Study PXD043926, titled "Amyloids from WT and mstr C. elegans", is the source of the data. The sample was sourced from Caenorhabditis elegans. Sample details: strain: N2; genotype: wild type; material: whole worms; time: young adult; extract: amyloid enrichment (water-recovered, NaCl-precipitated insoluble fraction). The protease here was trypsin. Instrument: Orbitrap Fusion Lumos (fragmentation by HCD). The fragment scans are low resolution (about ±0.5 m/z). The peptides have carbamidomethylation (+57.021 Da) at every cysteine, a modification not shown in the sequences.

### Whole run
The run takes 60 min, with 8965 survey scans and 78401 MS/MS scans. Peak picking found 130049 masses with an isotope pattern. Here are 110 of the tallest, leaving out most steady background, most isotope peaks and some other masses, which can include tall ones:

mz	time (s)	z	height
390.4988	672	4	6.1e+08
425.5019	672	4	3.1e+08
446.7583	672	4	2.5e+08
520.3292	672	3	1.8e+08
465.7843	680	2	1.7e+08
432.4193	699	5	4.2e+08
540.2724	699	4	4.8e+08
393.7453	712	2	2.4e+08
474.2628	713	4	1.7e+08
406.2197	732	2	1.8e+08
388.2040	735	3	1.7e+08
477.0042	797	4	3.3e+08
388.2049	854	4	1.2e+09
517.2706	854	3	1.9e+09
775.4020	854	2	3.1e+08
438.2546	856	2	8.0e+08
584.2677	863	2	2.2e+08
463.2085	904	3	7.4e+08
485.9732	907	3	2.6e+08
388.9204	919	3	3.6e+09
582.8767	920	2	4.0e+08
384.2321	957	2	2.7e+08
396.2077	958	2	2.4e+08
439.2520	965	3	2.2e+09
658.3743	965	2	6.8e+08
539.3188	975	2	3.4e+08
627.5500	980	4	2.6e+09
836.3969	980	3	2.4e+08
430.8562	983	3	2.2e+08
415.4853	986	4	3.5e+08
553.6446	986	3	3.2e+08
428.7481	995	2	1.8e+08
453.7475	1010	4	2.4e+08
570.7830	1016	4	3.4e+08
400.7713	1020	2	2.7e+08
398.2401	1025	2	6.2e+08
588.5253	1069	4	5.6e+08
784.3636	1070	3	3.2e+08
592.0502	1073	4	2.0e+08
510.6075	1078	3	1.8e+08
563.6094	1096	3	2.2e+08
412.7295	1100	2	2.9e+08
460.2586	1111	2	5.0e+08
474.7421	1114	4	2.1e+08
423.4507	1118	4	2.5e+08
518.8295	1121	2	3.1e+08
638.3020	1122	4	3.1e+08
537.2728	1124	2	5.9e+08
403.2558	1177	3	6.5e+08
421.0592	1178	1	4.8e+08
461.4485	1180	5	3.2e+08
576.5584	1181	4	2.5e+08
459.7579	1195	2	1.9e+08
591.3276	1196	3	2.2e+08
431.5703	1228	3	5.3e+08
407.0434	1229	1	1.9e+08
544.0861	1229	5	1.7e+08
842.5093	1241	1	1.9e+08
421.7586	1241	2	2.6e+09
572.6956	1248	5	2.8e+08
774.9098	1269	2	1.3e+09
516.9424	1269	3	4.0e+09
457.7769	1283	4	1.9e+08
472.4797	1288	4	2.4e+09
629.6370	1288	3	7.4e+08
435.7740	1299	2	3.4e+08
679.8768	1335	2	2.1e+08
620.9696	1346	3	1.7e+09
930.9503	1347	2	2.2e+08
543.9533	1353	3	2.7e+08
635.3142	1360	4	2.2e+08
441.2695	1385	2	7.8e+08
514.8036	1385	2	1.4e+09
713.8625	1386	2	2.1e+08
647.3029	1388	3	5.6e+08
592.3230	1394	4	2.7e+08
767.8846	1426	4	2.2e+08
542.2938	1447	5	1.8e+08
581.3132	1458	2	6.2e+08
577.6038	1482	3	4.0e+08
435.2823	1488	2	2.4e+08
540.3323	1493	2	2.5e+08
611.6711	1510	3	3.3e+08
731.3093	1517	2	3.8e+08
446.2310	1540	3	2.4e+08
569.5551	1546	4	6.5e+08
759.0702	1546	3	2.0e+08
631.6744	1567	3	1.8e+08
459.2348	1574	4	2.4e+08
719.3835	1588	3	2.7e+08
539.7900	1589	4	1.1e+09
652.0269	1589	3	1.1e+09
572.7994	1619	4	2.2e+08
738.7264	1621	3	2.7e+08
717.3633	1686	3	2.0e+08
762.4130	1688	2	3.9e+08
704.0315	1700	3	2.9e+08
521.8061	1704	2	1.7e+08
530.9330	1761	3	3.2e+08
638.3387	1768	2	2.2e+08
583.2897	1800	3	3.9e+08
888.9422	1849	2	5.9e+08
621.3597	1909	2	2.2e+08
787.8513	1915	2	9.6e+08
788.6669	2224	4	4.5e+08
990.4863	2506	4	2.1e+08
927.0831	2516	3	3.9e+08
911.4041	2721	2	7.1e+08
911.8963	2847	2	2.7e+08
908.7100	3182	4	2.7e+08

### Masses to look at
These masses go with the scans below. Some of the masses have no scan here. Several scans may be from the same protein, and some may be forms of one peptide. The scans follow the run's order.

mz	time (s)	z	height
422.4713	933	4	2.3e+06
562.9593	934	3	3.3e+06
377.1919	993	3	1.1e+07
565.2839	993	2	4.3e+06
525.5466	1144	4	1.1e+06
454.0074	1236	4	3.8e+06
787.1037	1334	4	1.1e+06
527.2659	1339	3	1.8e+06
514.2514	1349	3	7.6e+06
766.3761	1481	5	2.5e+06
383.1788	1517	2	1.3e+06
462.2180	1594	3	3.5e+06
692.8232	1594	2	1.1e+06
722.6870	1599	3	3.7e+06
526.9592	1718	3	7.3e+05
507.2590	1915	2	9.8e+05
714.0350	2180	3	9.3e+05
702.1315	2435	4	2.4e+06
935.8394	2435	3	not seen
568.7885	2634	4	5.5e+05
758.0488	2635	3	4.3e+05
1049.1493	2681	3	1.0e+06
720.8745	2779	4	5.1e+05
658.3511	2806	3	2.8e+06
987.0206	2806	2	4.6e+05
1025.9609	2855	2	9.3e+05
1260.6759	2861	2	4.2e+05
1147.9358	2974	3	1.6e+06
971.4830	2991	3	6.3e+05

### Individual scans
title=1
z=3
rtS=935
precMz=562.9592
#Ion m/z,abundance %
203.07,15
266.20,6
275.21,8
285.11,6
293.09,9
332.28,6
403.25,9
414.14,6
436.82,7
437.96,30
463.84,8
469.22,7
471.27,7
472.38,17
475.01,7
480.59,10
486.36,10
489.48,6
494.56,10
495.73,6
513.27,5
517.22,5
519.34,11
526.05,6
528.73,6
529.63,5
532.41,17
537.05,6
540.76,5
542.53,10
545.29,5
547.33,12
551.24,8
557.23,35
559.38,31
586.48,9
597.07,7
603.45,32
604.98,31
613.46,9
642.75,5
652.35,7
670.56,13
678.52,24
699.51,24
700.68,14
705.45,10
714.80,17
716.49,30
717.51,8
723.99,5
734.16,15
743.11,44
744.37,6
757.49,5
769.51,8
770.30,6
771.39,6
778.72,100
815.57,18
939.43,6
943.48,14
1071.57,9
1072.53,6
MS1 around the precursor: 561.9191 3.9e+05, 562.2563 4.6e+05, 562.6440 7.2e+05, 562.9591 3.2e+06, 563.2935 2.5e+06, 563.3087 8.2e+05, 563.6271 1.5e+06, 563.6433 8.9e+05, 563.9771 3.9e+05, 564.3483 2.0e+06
Proposed sequence: MAEFHKQVLAEQGAK, high, 99%
Annotation:
mz,ion
203.07,b2+
275.21,y3+
332.28,b3+
403.25,y4+
436.82,b7++
472.38,y9++
486.36,b8++
532.41,y5+
557.23,precursor-H2O+++
586.48,y6-NH3+
603.45,y6+
604.98,y11++
678.52,y12++
699.51,y7-NH3+
700.68,y7-NH3+ isotope
716.49,y7+
717.51,y7+ isotope
734.16,y13-H2O++
743.11,y13++
744.37,b6+
778.72,y14++
815.57,y8+
943.48,y9+
1071.57,y10+
1072.53,y10+ isotope

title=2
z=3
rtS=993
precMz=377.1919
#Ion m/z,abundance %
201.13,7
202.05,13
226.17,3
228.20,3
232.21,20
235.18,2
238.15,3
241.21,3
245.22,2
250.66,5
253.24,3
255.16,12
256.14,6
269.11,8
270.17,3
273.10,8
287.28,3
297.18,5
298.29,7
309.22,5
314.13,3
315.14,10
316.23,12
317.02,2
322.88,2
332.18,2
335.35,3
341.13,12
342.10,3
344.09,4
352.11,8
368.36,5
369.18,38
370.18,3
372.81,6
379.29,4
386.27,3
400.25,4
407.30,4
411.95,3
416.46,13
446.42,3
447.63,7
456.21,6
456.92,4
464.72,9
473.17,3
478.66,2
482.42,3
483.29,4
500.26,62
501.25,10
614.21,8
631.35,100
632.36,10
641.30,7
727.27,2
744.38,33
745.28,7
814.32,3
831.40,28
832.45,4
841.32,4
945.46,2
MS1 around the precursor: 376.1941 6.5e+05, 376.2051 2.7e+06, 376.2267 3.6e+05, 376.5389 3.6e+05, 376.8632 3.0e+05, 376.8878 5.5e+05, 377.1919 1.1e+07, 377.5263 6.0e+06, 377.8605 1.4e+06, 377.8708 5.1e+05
Proposed sequence: LANSLMMHGR, high, 99%
Annotation:
mz,ion
232.21,y2+
369.18,y3+
370.18,y3+ isotope
386.27,b4+
416.46,y7++
500.26,y4+
501.25,y4+ isotope
614.21,y5-NH3+
631.35,y5+
632.36,y5+ isotope
744.38,y6+
745.28,y6+ isotope
831.40,y7+
832.45,y7+ isotope
945.46,y8+

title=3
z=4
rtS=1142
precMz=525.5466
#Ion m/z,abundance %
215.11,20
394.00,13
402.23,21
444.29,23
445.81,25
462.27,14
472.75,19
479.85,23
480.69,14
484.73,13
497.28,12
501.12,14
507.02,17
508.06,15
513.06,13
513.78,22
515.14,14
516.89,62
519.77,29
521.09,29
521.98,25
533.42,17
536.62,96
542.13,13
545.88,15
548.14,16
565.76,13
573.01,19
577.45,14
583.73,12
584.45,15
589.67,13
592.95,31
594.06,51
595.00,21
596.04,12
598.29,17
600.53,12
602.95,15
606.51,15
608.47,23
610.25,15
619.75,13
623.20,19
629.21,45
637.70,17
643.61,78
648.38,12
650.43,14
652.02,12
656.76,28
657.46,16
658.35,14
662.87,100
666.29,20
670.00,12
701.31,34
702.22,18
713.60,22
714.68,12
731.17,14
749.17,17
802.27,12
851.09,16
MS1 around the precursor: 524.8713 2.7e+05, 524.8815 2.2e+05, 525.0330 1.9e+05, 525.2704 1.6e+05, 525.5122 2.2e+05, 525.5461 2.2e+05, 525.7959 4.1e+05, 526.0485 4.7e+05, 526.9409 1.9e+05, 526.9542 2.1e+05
Proposed sequence: LTGKDEGITILNMNRPAKK, high, 99%
Annotation:
mz,ion
215.11,b2+
497.28,b5-H2O+
515.14,b5+ or b10++
536.62,y9++
592.95,y10++
629.21,y17+++
643.61,y11++
662.87,y18+++
701.31,b7+
702.22,b7+ isotope
713.60,y6+
714.68,y6+ isotope

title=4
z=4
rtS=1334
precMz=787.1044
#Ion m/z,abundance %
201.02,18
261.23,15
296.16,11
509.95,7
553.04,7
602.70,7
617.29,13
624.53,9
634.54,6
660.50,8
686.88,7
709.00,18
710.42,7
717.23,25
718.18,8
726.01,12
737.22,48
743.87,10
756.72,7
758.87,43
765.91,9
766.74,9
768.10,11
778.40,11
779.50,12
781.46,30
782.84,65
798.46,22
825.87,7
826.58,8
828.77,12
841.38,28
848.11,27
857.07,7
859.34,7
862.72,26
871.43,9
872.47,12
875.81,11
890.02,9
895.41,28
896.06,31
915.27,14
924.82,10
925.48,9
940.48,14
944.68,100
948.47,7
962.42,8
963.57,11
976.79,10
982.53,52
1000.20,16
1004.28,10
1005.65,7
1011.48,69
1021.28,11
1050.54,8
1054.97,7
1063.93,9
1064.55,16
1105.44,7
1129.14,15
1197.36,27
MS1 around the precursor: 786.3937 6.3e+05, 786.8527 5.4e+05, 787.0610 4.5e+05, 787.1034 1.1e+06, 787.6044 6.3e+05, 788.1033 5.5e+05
Proposed sequence: LSLFYKHESCGQCTPCREGCNWLNK picked at isotope +1, high, 99%
Annotation:
mz,ion
201.02,b2+
261.23,y2+
296.16,b3-H2O+
509.95,b8++
624.53,b5+ or b10-H2O++
726.01,b12++
758.87,y12-H2O++
768.10,y12++
798.46,y19+++
841.38,y20+++
848.11,y13++
862.72,b21+++
871.43,b7-H2O+
872.47,b7-NH3+
940.48,y15++
944.68,y22+++
962.42,b23+++
982.53,y23+++
1011.48,y24+++ or y16-H2O++
1063.93,y17++
1105.44,b9+
1197.36,y19++

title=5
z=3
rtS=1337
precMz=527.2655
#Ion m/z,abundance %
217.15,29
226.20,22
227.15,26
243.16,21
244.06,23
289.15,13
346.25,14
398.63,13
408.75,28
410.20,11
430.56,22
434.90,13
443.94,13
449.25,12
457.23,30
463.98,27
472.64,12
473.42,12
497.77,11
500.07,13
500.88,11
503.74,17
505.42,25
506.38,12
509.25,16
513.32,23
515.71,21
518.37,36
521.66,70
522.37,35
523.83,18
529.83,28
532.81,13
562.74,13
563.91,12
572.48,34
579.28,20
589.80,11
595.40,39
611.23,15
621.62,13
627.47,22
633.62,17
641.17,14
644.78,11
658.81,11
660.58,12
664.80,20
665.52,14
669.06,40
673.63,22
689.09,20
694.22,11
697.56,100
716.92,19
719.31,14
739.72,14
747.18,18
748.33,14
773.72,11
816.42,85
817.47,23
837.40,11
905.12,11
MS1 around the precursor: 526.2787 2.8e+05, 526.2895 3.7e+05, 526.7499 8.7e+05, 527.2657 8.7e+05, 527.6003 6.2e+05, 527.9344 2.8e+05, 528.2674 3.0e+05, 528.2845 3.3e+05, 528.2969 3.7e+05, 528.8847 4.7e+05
Proposed sequence: WGFMNKPFDGRPK, high, 99%
Annotation:
mz,ion
244.06,y2+ or b2+
408.75,y7++
457.23,y4+
521.66,precursor-H2O+++
522.37,b4+
529.83,y9++
572.48,y5+
595.40,y10++
669.06,y11++ or b11++
697.56,y12++
719.31,y6+
816.42,y7+
817.47,y7+ isotope

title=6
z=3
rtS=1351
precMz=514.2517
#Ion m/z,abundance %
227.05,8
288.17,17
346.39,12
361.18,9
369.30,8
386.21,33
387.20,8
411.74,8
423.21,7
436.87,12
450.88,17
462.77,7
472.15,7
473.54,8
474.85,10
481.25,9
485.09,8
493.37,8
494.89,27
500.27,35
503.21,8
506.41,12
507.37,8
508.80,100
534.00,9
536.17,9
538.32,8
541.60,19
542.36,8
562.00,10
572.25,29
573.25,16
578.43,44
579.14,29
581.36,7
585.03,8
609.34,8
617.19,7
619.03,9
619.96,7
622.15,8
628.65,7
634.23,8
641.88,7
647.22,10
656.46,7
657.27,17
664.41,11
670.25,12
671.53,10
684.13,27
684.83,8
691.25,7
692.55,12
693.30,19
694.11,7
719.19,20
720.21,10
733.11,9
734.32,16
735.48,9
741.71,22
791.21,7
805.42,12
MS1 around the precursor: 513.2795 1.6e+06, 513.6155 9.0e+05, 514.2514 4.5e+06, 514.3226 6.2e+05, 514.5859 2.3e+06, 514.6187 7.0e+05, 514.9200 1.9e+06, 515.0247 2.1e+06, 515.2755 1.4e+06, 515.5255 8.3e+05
Proposed sequence: RGGDWFASFGRER, high, 99%
Annotation:
mz,ion
386.21,b4+
387.20,b4+ isotope
411.74,y7++
500.27,y4-NH3+
541.60,b10++
572.25,b5+
578.43,y9++
664.41,y5+ or y11++
719.19,b6+
720.21,b6+ isotope

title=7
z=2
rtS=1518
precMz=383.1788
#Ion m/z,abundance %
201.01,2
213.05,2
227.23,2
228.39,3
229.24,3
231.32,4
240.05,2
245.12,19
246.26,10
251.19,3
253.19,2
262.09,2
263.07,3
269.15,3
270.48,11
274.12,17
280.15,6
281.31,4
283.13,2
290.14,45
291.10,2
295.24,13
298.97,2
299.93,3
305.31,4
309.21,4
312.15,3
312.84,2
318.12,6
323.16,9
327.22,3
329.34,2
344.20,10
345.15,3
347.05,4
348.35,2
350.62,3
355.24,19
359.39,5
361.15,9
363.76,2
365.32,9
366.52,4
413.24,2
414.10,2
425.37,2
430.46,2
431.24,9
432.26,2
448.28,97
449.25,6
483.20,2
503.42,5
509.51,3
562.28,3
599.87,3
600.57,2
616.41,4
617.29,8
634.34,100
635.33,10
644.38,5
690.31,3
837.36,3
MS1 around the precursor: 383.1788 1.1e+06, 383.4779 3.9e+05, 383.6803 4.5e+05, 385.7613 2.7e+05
Proposed sequence: not identified

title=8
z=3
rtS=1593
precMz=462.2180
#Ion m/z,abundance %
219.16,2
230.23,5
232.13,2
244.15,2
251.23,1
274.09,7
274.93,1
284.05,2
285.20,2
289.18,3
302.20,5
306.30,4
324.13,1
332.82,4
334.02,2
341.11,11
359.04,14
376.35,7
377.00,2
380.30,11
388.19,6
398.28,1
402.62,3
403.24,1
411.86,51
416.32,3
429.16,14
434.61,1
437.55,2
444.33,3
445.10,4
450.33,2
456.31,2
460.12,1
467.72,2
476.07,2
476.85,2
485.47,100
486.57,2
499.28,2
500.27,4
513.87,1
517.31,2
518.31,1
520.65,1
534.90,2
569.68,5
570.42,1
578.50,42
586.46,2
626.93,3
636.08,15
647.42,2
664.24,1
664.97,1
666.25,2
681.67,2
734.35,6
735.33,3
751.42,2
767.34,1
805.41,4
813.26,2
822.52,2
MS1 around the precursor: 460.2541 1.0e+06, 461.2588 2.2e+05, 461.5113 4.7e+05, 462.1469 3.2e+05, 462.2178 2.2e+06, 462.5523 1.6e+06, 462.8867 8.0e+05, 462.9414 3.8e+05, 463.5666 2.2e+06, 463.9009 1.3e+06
Against scan 6, the neutral mass is about 156.10 Da lighter. Recurring here: scan 6's y7++ and y9++. Moved by the same mass: scan 6's b4+ to 230.23 (b3+ here), b5+ to 416.32 (b4+ here).
Proposed sequence: GGDWFASFGRER, high, 99%
Annotation:
mz,ion
230.23,b3+
376.35,y6++
380.30,y9-H2O+++ or y9-NH3+++
411.86,y7++
416.32,b4+
485.47,y8++
500.27,y4-NH3+
517.31,y4+
578.50,y9++
636.08,y10++
822.52,y7+

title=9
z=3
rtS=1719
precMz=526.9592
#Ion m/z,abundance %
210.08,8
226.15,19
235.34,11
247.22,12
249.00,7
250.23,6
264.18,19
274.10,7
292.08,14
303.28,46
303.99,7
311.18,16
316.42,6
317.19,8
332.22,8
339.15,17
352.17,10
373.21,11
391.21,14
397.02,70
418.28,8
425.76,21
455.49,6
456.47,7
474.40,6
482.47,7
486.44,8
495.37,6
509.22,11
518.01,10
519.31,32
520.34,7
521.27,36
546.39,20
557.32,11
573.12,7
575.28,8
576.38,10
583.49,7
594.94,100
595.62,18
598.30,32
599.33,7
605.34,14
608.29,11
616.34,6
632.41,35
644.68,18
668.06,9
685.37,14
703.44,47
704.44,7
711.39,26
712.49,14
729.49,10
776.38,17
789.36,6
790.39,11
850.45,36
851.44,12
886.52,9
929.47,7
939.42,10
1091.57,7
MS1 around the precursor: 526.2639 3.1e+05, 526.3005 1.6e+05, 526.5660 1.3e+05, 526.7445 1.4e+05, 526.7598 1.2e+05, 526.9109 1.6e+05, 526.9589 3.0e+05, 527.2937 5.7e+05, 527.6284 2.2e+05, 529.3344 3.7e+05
Proposed sequence: QYVPGAIFAITDKR, high, 99%
Annotation:
mz,ion
264.18,a2+
274.10,b2-H2O+
292.08,b2+
303.28,y2+
373.21,b3-H2O+
391.21,b3+
397.02,y11+++
418.28,y3+
425.76,y7++
474.40,b9++
482.47,y8++
518.01,y9++
519.31,y4+
520.34,y4+ isotope
521.27,precursor-H2O+++
546.39,y10++
594.94,y11++
598.30,b6-H2O+
616.34,b6+
632.41,y5+
644.68,y12++
685.37,y6-H2O+
703.44,y6+
704.44,y6+ isotope
711.39,b7-H2O+
712.49,b7-H2O+ isotope
729.49,b7+
850.45,y7+
851.44,y7+ isotope
929.47,b9-H2O+
1091.57,y10+

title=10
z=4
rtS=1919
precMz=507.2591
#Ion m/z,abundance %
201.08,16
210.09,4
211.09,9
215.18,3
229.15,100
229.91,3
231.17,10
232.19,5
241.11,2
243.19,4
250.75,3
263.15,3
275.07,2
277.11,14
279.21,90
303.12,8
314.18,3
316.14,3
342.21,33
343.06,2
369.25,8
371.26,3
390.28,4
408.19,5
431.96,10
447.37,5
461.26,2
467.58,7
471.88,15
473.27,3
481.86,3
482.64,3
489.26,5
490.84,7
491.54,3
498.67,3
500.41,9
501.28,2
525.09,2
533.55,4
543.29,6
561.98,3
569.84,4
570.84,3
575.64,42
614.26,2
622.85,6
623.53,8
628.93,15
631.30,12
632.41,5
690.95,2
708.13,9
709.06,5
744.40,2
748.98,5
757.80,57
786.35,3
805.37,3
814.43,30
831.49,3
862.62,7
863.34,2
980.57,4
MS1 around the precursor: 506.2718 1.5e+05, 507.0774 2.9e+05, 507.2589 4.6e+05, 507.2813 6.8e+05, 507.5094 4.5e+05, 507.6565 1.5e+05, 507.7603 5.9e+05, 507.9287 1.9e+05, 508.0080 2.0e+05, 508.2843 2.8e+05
Against scan 2, the neutral mass is about 896.45 Da heavier. Recurring here: scan 2's y3+, y4+, y5+, y6+ and y7+.
Proposed sequence: AACPIVERLANSLMMHGR, high, 99%
Annotation:
mz,ion
215.18,y2-NH3+
275.07,a3+
303.12,b3+
369.25,y3+
500.41,y4+
501.28,y4+ isotope
575.64,y15+++
628.93,y16+++
631.30,y5+
632.41,y5+ isotope
708.13,y12++
744.40,y6+
757.80,y13++
814.43,y7-NH3+ or y14++
831.49,y7+
862.62,y15++

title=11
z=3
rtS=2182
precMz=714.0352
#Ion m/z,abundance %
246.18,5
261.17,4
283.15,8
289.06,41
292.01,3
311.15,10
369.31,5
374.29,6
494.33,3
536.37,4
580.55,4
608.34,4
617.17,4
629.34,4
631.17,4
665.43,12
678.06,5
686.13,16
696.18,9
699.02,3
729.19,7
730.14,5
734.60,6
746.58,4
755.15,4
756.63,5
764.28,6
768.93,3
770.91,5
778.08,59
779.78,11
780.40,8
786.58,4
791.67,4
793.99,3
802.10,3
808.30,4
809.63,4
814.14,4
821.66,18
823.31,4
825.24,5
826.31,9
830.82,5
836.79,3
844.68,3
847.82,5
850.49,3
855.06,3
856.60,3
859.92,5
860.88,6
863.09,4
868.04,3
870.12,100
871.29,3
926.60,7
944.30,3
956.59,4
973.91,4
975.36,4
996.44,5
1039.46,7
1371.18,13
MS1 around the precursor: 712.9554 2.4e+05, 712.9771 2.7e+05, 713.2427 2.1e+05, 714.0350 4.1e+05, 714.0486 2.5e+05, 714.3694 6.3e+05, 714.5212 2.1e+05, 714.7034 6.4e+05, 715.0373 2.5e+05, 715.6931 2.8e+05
Proposed sequence: AGCIPSPSPYAFKVETFLR, high, 99%
Annotation:
mz,ion
289.06,b3+
536.37,y4+
665.43,y5+
686.13,y11++
764.28,y6+
778.08,y13++
821.66,y14++
870.12,y15++
926.60,y16++
1039.46,y8+

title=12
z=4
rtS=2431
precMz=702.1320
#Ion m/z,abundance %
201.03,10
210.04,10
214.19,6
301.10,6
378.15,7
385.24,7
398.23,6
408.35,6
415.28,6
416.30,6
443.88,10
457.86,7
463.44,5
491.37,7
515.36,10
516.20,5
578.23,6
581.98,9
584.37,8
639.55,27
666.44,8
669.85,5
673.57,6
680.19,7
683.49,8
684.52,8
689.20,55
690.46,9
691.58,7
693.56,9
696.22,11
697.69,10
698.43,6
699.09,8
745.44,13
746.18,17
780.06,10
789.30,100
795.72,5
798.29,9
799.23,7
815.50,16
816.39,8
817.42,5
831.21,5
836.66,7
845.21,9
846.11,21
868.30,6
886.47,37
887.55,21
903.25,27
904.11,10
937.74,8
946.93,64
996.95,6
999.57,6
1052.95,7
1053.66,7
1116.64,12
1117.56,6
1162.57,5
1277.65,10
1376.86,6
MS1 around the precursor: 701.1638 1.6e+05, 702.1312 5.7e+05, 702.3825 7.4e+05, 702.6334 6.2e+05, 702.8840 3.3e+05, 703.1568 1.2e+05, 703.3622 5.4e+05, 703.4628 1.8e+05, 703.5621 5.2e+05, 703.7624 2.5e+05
Proposed sequence: WSLQSVNVSDISLVDYIPVKEKSAK, high, 99%
Annotation:
mz,ion
201.03,y2-NH3+
415.28,y4-H2O+
416.30,y4-NH3+
443.88,y8++
515.36,b4+
581.98,y10++
584.37,b5-H2O+
639.55,y11++
683.49,b6-H2O+
684.52,b6-NH3+
689.20,y12++
690.46,y6+
697.69,precursor-H2O++++
745.44,y13++
780.06,y14-H2O++
789.30,y14++ or y7+
798.29,b7-NH3+
815.50,b7+
816.39,b7+ isotope
836.66,y15-H2O++
845.21,y23+++ or y15++
886.47,y8+
887.55,y8+ isotope
903.25,y16++
937.74,y17-H2O++
946.93,y17++
999.57,y9+
1116.64,b10+
1117.56,b10+ isotope
1162.57,y10+
1277.65,y11+
1376.86,y12+

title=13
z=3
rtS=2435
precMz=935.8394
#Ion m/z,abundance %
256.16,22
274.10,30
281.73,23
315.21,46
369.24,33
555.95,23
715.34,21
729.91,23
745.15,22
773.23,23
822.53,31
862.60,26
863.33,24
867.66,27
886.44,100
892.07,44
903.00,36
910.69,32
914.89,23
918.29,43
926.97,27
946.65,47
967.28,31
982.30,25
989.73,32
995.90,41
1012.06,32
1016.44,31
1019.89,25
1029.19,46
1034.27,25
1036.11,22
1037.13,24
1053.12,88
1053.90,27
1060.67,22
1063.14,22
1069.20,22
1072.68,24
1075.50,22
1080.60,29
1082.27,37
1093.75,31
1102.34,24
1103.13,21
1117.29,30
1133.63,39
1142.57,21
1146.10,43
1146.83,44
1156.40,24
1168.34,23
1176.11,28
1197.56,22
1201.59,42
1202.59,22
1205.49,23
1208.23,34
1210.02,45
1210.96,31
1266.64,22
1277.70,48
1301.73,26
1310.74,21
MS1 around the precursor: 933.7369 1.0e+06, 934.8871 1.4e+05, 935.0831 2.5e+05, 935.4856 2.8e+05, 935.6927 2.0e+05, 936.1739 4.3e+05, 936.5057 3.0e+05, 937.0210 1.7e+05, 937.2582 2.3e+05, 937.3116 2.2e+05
Same neutral mass as scan 12, at another charge and at about the same time. Recurring here: scan 12's y8+, y11+, y16++ and y17++.
Proposed sequence: WSLQSVNVSDISLVDYIPVKEKSAK, high, 99%
Annotation:
mz,ion
256.16,b2-H2O+
274.10,b2+
281.73,y5++
715.34,b13++
822.53,b15++
886.44,y8+
903.00,y16++
946.65,y17++
995.90,y18++
1053.12,y19++
1146.10,y21++
1210.02,y22++
1266.64,y23++
1277.70,y11+

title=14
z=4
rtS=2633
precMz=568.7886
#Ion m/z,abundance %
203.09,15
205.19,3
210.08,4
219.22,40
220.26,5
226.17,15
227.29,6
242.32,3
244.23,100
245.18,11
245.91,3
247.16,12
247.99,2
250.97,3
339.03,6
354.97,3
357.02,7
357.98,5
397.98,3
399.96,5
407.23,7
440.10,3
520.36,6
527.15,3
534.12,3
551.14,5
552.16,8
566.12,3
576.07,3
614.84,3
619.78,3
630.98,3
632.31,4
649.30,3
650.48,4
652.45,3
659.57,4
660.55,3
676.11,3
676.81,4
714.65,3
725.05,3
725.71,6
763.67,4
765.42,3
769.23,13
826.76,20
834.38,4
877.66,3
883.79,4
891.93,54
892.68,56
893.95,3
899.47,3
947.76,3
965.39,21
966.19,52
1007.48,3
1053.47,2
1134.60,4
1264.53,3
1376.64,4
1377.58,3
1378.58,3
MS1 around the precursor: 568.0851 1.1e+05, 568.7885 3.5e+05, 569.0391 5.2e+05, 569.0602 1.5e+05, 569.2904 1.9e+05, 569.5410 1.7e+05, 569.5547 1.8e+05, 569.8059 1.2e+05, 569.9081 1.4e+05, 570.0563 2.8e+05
Proposed sequence: VFMDQFREVLDELKYDPK, fairly high, 95%
Annotation:
mz,ion
219.22,a2+
226.17,y2-H2O+
244.23,y2+
247.16,b2+
552.16,y9-H2O++ or y9-NH3++
650.48,y5+
763.67,y6+
826.76,y13++
892.68,y7+
1007.48,y8+
1053.47,b8+
1134.60,b9-H2O+

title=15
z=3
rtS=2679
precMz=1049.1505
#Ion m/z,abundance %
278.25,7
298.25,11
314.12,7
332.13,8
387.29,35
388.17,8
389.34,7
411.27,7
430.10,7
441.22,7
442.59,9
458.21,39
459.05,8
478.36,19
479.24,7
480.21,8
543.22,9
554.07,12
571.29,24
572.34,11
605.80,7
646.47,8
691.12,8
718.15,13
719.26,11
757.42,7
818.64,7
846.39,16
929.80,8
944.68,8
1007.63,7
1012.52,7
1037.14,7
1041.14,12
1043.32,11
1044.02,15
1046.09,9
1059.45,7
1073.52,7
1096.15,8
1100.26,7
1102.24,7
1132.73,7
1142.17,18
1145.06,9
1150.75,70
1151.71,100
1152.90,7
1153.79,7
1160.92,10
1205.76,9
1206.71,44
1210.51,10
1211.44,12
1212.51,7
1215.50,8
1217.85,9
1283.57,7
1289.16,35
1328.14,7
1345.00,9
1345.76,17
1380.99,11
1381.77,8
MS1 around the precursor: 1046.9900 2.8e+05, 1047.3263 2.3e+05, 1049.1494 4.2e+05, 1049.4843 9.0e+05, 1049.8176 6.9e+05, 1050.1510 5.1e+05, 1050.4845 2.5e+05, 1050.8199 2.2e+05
Proposed sequence: not identified

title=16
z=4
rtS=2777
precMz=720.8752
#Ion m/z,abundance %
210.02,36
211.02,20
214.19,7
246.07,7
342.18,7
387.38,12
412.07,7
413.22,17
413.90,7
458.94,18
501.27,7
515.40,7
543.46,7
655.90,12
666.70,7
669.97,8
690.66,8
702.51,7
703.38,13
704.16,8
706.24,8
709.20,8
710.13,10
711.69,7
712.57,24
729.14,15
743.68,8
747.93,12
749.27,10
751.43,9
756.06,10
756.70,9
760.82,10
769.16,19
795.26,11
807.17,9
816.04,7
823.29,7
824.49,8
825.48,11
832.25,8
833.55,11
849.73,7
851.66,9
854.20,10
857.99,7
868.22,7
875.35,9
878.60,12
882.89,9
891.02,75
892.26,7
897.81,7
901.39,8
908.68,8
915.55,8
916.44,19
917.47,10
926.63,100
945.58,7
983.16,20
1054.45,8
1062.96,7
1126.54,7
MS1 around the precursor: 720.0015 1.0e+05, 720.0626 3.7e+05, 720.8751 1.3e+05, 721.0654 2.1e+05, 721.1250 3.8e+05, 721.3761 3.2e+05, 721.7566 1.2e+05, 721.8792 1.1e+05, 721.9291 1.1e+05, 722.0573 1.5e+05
Proposed sequence: NVKTIAECLADELINAAKGSSNSYAIK, high, 99%
Annotation:
mz,ion
214.19,b2+
342.18,b3+
458.94,b8++
515.40,b9++
655.90,y13++ or y19+++
709.20,y20+++
712.57,y14++
769.16,y15++
833.55,y16++
878.60,b16++
891.02,y17++
916.44,b8+
917.47,b8+ isotope
926.63,y18++ or y9+
983.16,y19++
1054.45,y10+
1062.96,y20++

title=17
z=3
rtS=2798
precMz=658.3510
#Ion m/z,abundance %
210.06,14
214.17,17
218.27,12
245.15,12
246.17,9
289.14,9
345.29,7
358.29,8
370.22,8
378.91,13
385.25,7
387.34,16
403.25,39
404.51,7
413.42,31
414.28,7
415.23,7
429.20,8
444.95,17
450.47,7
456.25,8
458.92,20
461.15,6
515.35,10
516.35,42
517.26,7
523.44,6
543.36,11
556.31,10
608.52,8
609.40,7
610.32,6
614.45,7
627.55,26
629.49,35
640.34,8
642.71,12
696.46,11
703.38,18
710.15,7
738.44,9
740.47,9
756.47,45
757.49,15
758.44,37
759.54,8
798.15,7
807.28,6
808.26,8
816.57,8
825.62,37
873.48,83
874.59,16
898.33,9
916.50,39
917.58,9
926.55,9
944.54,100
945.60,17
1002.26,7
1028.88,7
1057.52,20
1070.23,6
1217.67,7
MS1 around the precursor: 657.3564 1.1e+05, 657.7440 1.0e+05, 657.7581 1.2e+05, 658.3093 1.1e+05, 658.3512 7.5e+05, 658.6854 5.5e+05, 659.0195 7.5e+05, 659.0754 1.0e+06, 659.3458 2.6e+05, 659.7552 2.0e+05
Against scan 16, the neutral mass is about 907.44 Da lighter. The peaks in common include that scan's b2+, b8+, b8++ and b9++.
Proposed sequence: NVKTIAECLADELINAAK, high, 99%
Annotation:
mz,ion
214.17,b2+
218.27,y2+
289.14,y3+
378.91,b7++
385.25,y4-H2O+
403.25,y4+
458.92,b8++
515.35,b9++
516.35,y5+
517.26,y5+ isotope
556.31,b5+
608.52,b11++
627.55,b6+
629.49,y6+
738.44,b7-H2O+
740.47,y7-H2O+
756.47,b7+
757.49,b7+ isotope
758.44,y7+
759.54,y7+ isotope
816.57,y15++
873.48,y8+
874.59,y8+ isotope
916.50,b8+
917.58,b8+ isotope
926.55,y9-H2O+
944.54,y9+
945.60,y9+ isotope
1057.52,y10+
1217.67,y11+

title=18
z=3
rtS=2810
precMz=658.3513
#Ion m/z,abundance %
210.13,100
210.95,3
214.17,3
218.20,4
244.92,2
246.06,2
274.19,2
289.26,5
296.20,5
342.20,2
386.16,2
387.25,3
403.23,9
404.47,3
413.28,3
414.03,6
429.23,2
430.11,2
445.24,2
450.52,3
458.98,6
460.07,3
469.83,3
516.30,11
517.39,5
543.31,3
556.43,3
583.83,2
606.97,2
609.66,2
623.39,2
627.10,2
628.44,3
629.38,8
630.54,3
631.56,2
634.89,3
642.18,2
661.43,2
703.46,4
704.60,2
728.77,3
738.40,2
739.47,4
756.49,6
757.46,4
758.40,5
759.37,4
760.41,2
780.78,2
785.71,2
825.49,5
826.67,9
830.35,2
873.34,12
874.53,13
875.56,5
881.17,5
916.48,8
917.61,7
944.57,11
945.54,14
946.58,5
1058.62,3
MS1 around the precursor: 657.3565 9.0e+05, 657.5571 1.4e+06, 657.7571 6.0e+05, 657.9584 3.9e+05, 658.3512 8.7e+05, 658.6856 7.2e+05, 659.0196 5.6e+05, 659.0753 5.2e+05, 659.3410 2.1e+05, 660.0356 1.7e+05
The same precursor as scan 17 and at about the same time. Recurring here: scan 17's y2+, y3+, y4+, y5+, y6+, y7+, y8+ and y9+.
Proposed sequence: NVKTIAECLADELINAAK, high, 99%
Annotation:
mz,ion
214.17,b2+
218.20,y2+
289.26,y3+
342.20,b3+
403.23,y4+
516.30,y5+
556.43,b5+
629.38,y6+
630.54,y6+ isotope
738.40,b7-H2O+
756.49,b7+
757.46,b7+ isotope
758.40,y7+
873.34,y8+
916.48,b8+
944.57,y9+

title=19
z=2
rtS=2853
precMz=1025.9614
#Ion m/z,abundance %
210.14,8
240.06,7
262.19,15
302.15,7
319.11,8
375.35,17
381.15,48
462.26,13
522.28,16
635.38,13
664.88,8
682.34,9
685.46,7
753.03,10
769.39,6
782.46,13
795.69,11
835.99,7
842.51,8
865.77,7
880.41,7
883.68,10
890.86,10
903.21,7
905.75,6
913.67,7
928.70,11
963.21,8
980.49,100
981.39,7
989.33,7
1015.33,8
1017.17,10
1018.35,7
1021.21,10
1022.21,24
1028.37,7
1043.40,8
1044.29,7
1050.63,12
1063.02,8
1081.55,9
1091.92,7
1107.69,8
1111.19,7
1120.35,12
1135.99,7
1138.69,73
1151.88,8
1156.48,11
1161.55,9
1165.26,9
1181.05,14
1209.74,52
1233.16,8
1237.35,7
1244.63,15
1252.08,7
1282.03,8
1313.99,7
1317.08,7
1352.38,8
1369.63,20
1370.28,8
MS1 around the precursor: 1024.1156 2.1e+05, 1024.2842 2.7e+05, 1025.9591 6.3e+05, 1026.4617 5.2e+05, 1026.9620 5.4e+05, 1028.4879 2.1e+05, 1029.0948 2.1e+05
Proposed sequence: YGCWDCAGTPTFLFISR, high, 99%
Annotation:
mz,ion
262.19,y2+
375.35,y3+
381.15,b3+
522.28,y4+
635.38,y5+
682.34,b5+
685.46,y12++
782.46,y6+
835.99,y14++
842.51,b6+
883.68,y7+
980.49,y8+
981.39,y8+ isotope
1017.17,precursor-H2O++
1043.40,a9+
1081.55,y9+
1138.69,y10+
1209.74,y11+
1369.63,y12+

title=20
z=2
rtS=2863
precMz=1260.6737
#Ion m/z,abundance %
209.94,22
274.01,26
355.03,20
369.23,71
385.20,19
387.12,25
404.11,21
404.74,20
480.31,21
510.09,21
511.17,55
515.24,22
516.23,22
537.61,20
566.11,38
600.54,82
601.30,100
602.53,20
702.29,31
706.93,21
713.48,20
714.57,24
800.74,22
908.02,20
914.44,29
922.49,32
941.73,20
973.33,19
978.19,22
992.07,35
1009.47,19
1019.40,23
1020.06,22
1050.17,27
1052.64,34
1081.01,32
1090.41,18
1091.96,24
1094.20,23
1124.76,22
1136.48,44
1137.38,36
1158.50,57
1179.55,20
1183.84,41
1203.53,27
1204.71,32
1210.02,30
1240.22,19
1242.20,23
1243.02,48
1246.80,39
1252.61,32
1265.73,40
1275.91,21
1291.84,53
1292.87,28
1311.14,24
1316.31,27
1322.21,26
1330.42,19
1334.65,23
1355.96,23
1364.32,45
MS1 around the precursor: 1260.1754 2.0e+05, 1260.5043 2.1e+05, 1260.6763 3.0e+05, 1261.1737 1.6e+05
Proposed sequence: WSLQSVNVSDISLVDYIPVKEK picked at isotope +1, high, 99%
Annotation:
mz,ion
274.01,b2+
369.23,b3-H2O+
387.12,b3+
404.11,y3+
515.24,b4+
600.54,y5+
702.29,y12++
713.48,y6+
914.44,b8+
1090.41,y9+
1203.53,y10+

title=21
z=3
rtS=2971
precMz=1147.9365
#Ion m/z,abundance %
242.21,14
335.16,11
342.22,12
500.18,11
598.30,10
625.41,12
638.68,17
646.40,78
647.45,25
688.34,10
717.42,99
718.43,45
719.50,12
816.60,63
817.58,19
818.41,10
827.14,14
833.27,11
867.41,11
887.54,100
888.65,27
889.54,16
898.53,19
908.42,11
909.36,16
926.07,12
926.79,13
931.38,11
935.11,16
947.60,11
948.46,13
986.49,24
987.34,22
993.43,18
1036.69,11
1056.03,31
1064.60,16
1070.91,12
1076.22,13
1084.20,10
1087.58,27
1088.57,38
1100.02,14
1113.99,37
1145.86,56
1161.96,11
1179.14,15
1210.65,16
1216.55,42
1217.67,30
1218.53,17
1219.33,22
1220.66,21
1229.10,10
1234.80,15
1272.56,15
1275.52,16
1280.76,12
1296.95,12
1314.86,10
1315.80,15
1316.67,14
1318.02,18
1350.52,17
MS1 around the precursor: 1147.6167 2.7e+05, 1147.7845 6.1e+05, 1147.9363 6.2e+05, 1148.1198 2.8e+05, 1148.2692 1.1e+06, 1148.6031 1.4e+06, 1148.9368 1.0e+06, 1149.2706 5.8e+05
Proposed sequence: LKPPFPADIGLFGCPTTVTNVETVAVAPTICR, fairly high, 90%
Annotation:
mz,ion
242.21,b2+
335.16,y2+
646.40,y5+
647.45,y5+ isotope
717.42,y6+
718.43,y6+ isotope
816.60,y7+
817.58,y7+ isotope
887.54,y8+
888.65,y8+ isotope
947.60,b18-H2O++
986.49,y9+
1036.69,b10+
1087.58,y10+
1113.99,b21++
1216.55,y11+
1217.67,y11+ isotope
1229.10,b23++
1296.95,b12+
1315.80,y12+
1316.67,y12+ isotope

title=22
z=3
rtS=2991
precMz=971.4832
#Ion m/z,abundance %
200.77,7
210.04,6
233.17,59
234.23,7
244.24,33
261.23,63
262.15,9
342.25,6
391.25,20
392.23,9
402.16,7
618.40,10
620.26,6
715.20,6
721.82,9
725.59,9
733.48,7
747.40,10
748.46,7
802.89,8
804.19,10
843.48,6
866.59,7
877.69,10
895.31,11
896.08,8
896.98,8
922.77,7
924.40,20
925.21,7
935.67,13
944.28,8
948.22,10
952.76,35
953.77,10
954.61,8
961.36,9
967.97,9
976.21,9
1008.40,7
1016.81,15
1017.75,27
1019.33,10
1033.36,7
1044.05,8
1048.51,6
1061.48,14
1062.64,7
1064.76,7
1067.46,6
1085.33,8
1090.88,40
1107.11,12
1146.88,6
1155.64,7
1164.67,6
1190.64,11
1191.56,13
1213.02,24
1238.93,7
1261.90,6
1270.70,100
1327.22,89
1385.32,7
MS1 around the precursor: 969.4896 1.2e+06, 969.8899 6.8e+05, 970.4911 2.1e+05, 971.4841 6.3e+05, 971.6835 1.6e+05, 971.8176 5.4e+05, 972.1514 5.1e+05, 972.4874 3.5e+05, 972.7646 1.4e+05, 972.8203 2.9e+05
Proposed sequence: FLIDDEFEGPNAKFVESNIEQVFPK, high, 99%
Annotation:
mz,ion
233.17,a2+
244.24,y2+
261.23,b2+
391.25,y3+
618.40,y5+
733.48,b6+
747.40,y6+
843.48,y7-NH3+
866.59,y15-H2O++
924.40,y16++
952.76,y17++
1048.51,b9-H2O+
1061.48,y9+
1062.64,y9+ isotope
1090.88,y19++
1190.64,y10+
1213.02,y21++

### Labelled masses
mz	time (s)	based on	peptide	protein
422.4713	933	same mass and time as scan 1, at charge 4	MAEFHKQVLAEQGAK	nuo-1
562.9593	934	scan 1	MAEFHKQVLAEQGAK	nuo-1
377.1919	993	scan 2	LANSLMMHGR	rps-5
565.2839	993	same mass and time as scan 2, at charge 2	LANSLMMHGR	rps-5
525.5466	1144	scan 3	LTGKDEGITILNMNRPAKK	ech-5
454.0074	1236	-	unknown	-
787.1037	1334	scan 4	LSLFYKHESCGQCTPCREGCNWLNK picked at isotope +1	nuo-1
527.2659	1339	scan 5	WGFMNKPFDGRPK	nuo-1
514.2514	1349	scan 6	RGGDWFASFGRER	nuo-1
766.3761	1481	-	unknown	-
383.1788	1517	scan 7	unknown	-
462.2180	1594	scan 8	GGDWFASFGRER	nuo-1
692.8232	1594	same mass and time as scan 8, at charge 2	GGDWFASFGRER	nuo-1
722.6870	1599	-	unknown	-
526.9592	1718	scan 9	QYVPGAIFAITDKR	VWFA domain-containing protein (O76836)
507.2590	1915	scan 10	AACPIVERLANSLMMHGR	rps-5
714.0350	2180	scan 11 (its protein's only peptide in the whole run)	AGCIPSPSPYAFKVETFLR	faxc-1 (rests on one peptide)
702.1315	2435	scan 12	WSLQSVNVSDISLVDYIPVKEKSAK	rps-5
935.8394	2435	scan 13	WSLQSVNVSDISLVDYIPVKEKSAK	rps-5
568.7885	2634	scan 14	VFMDQFREVLDELKYDPK	ech-5
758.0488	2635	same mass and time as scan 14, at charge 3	VFMDQFREVLDELKYDPK	ech-5
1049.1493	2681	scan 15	unknown	-
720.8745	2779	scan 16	NVKTIAECLADELINAAKGSSNSYAIK	rps-5
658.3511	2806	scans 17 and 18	NVKTIAECLADELINAAK	rps-5
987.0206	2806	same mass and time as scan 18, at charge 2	NVKTIAECLADELINAAK	rps-5
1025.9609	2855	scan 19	YGCWDCAGTPTFLFISR	VWFA domain-containing protein (O76836)
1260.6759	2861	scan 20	WSLQSVNVSDISLVDYIPVKEK picked at isotope +1	rps-5
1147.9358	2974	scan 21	LKPPFPADIGLFGCPTTVTNVETVAVAPTICR	nuo-1
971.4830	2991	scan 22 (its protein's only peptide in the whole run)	FLIDDEFEGPNAKFVESNIEQVFPK	cbd-1 (rests on one peptide)

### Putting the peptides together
- Scans 1, 4, 5, 6, 8 and 21: 6 peptides of NADH dehydrogenase [ubiquinone] flavoprotein 1, mitochondrial (nuo-1, Q17880). These scans cover residues 110-122, 236-280, 381-405 and 461-475 of its 479 residues.
- Scans 2, 10, 12, 13, 16, 17, 18 and 20: 6 peptides of Small ribosomal subunit protein uS7 (rps-5, P49041). These scans cover residues 29-53, 70-87 and 171-197 of its 210 residues.
- Scans 3 and 14: 2 peptides of Enoyl-CoA hydratase, mitochondrial (ech-5, O45106). These scans cover residues 35-53 and 59-76 of its 287 residues.
- Scans 9 and 19: 2 peptides of VWFA domain-containing protein (CELE_T19D12.4, O76836). These scans cover residues 284-297 and 948-964 of its 1028 residues.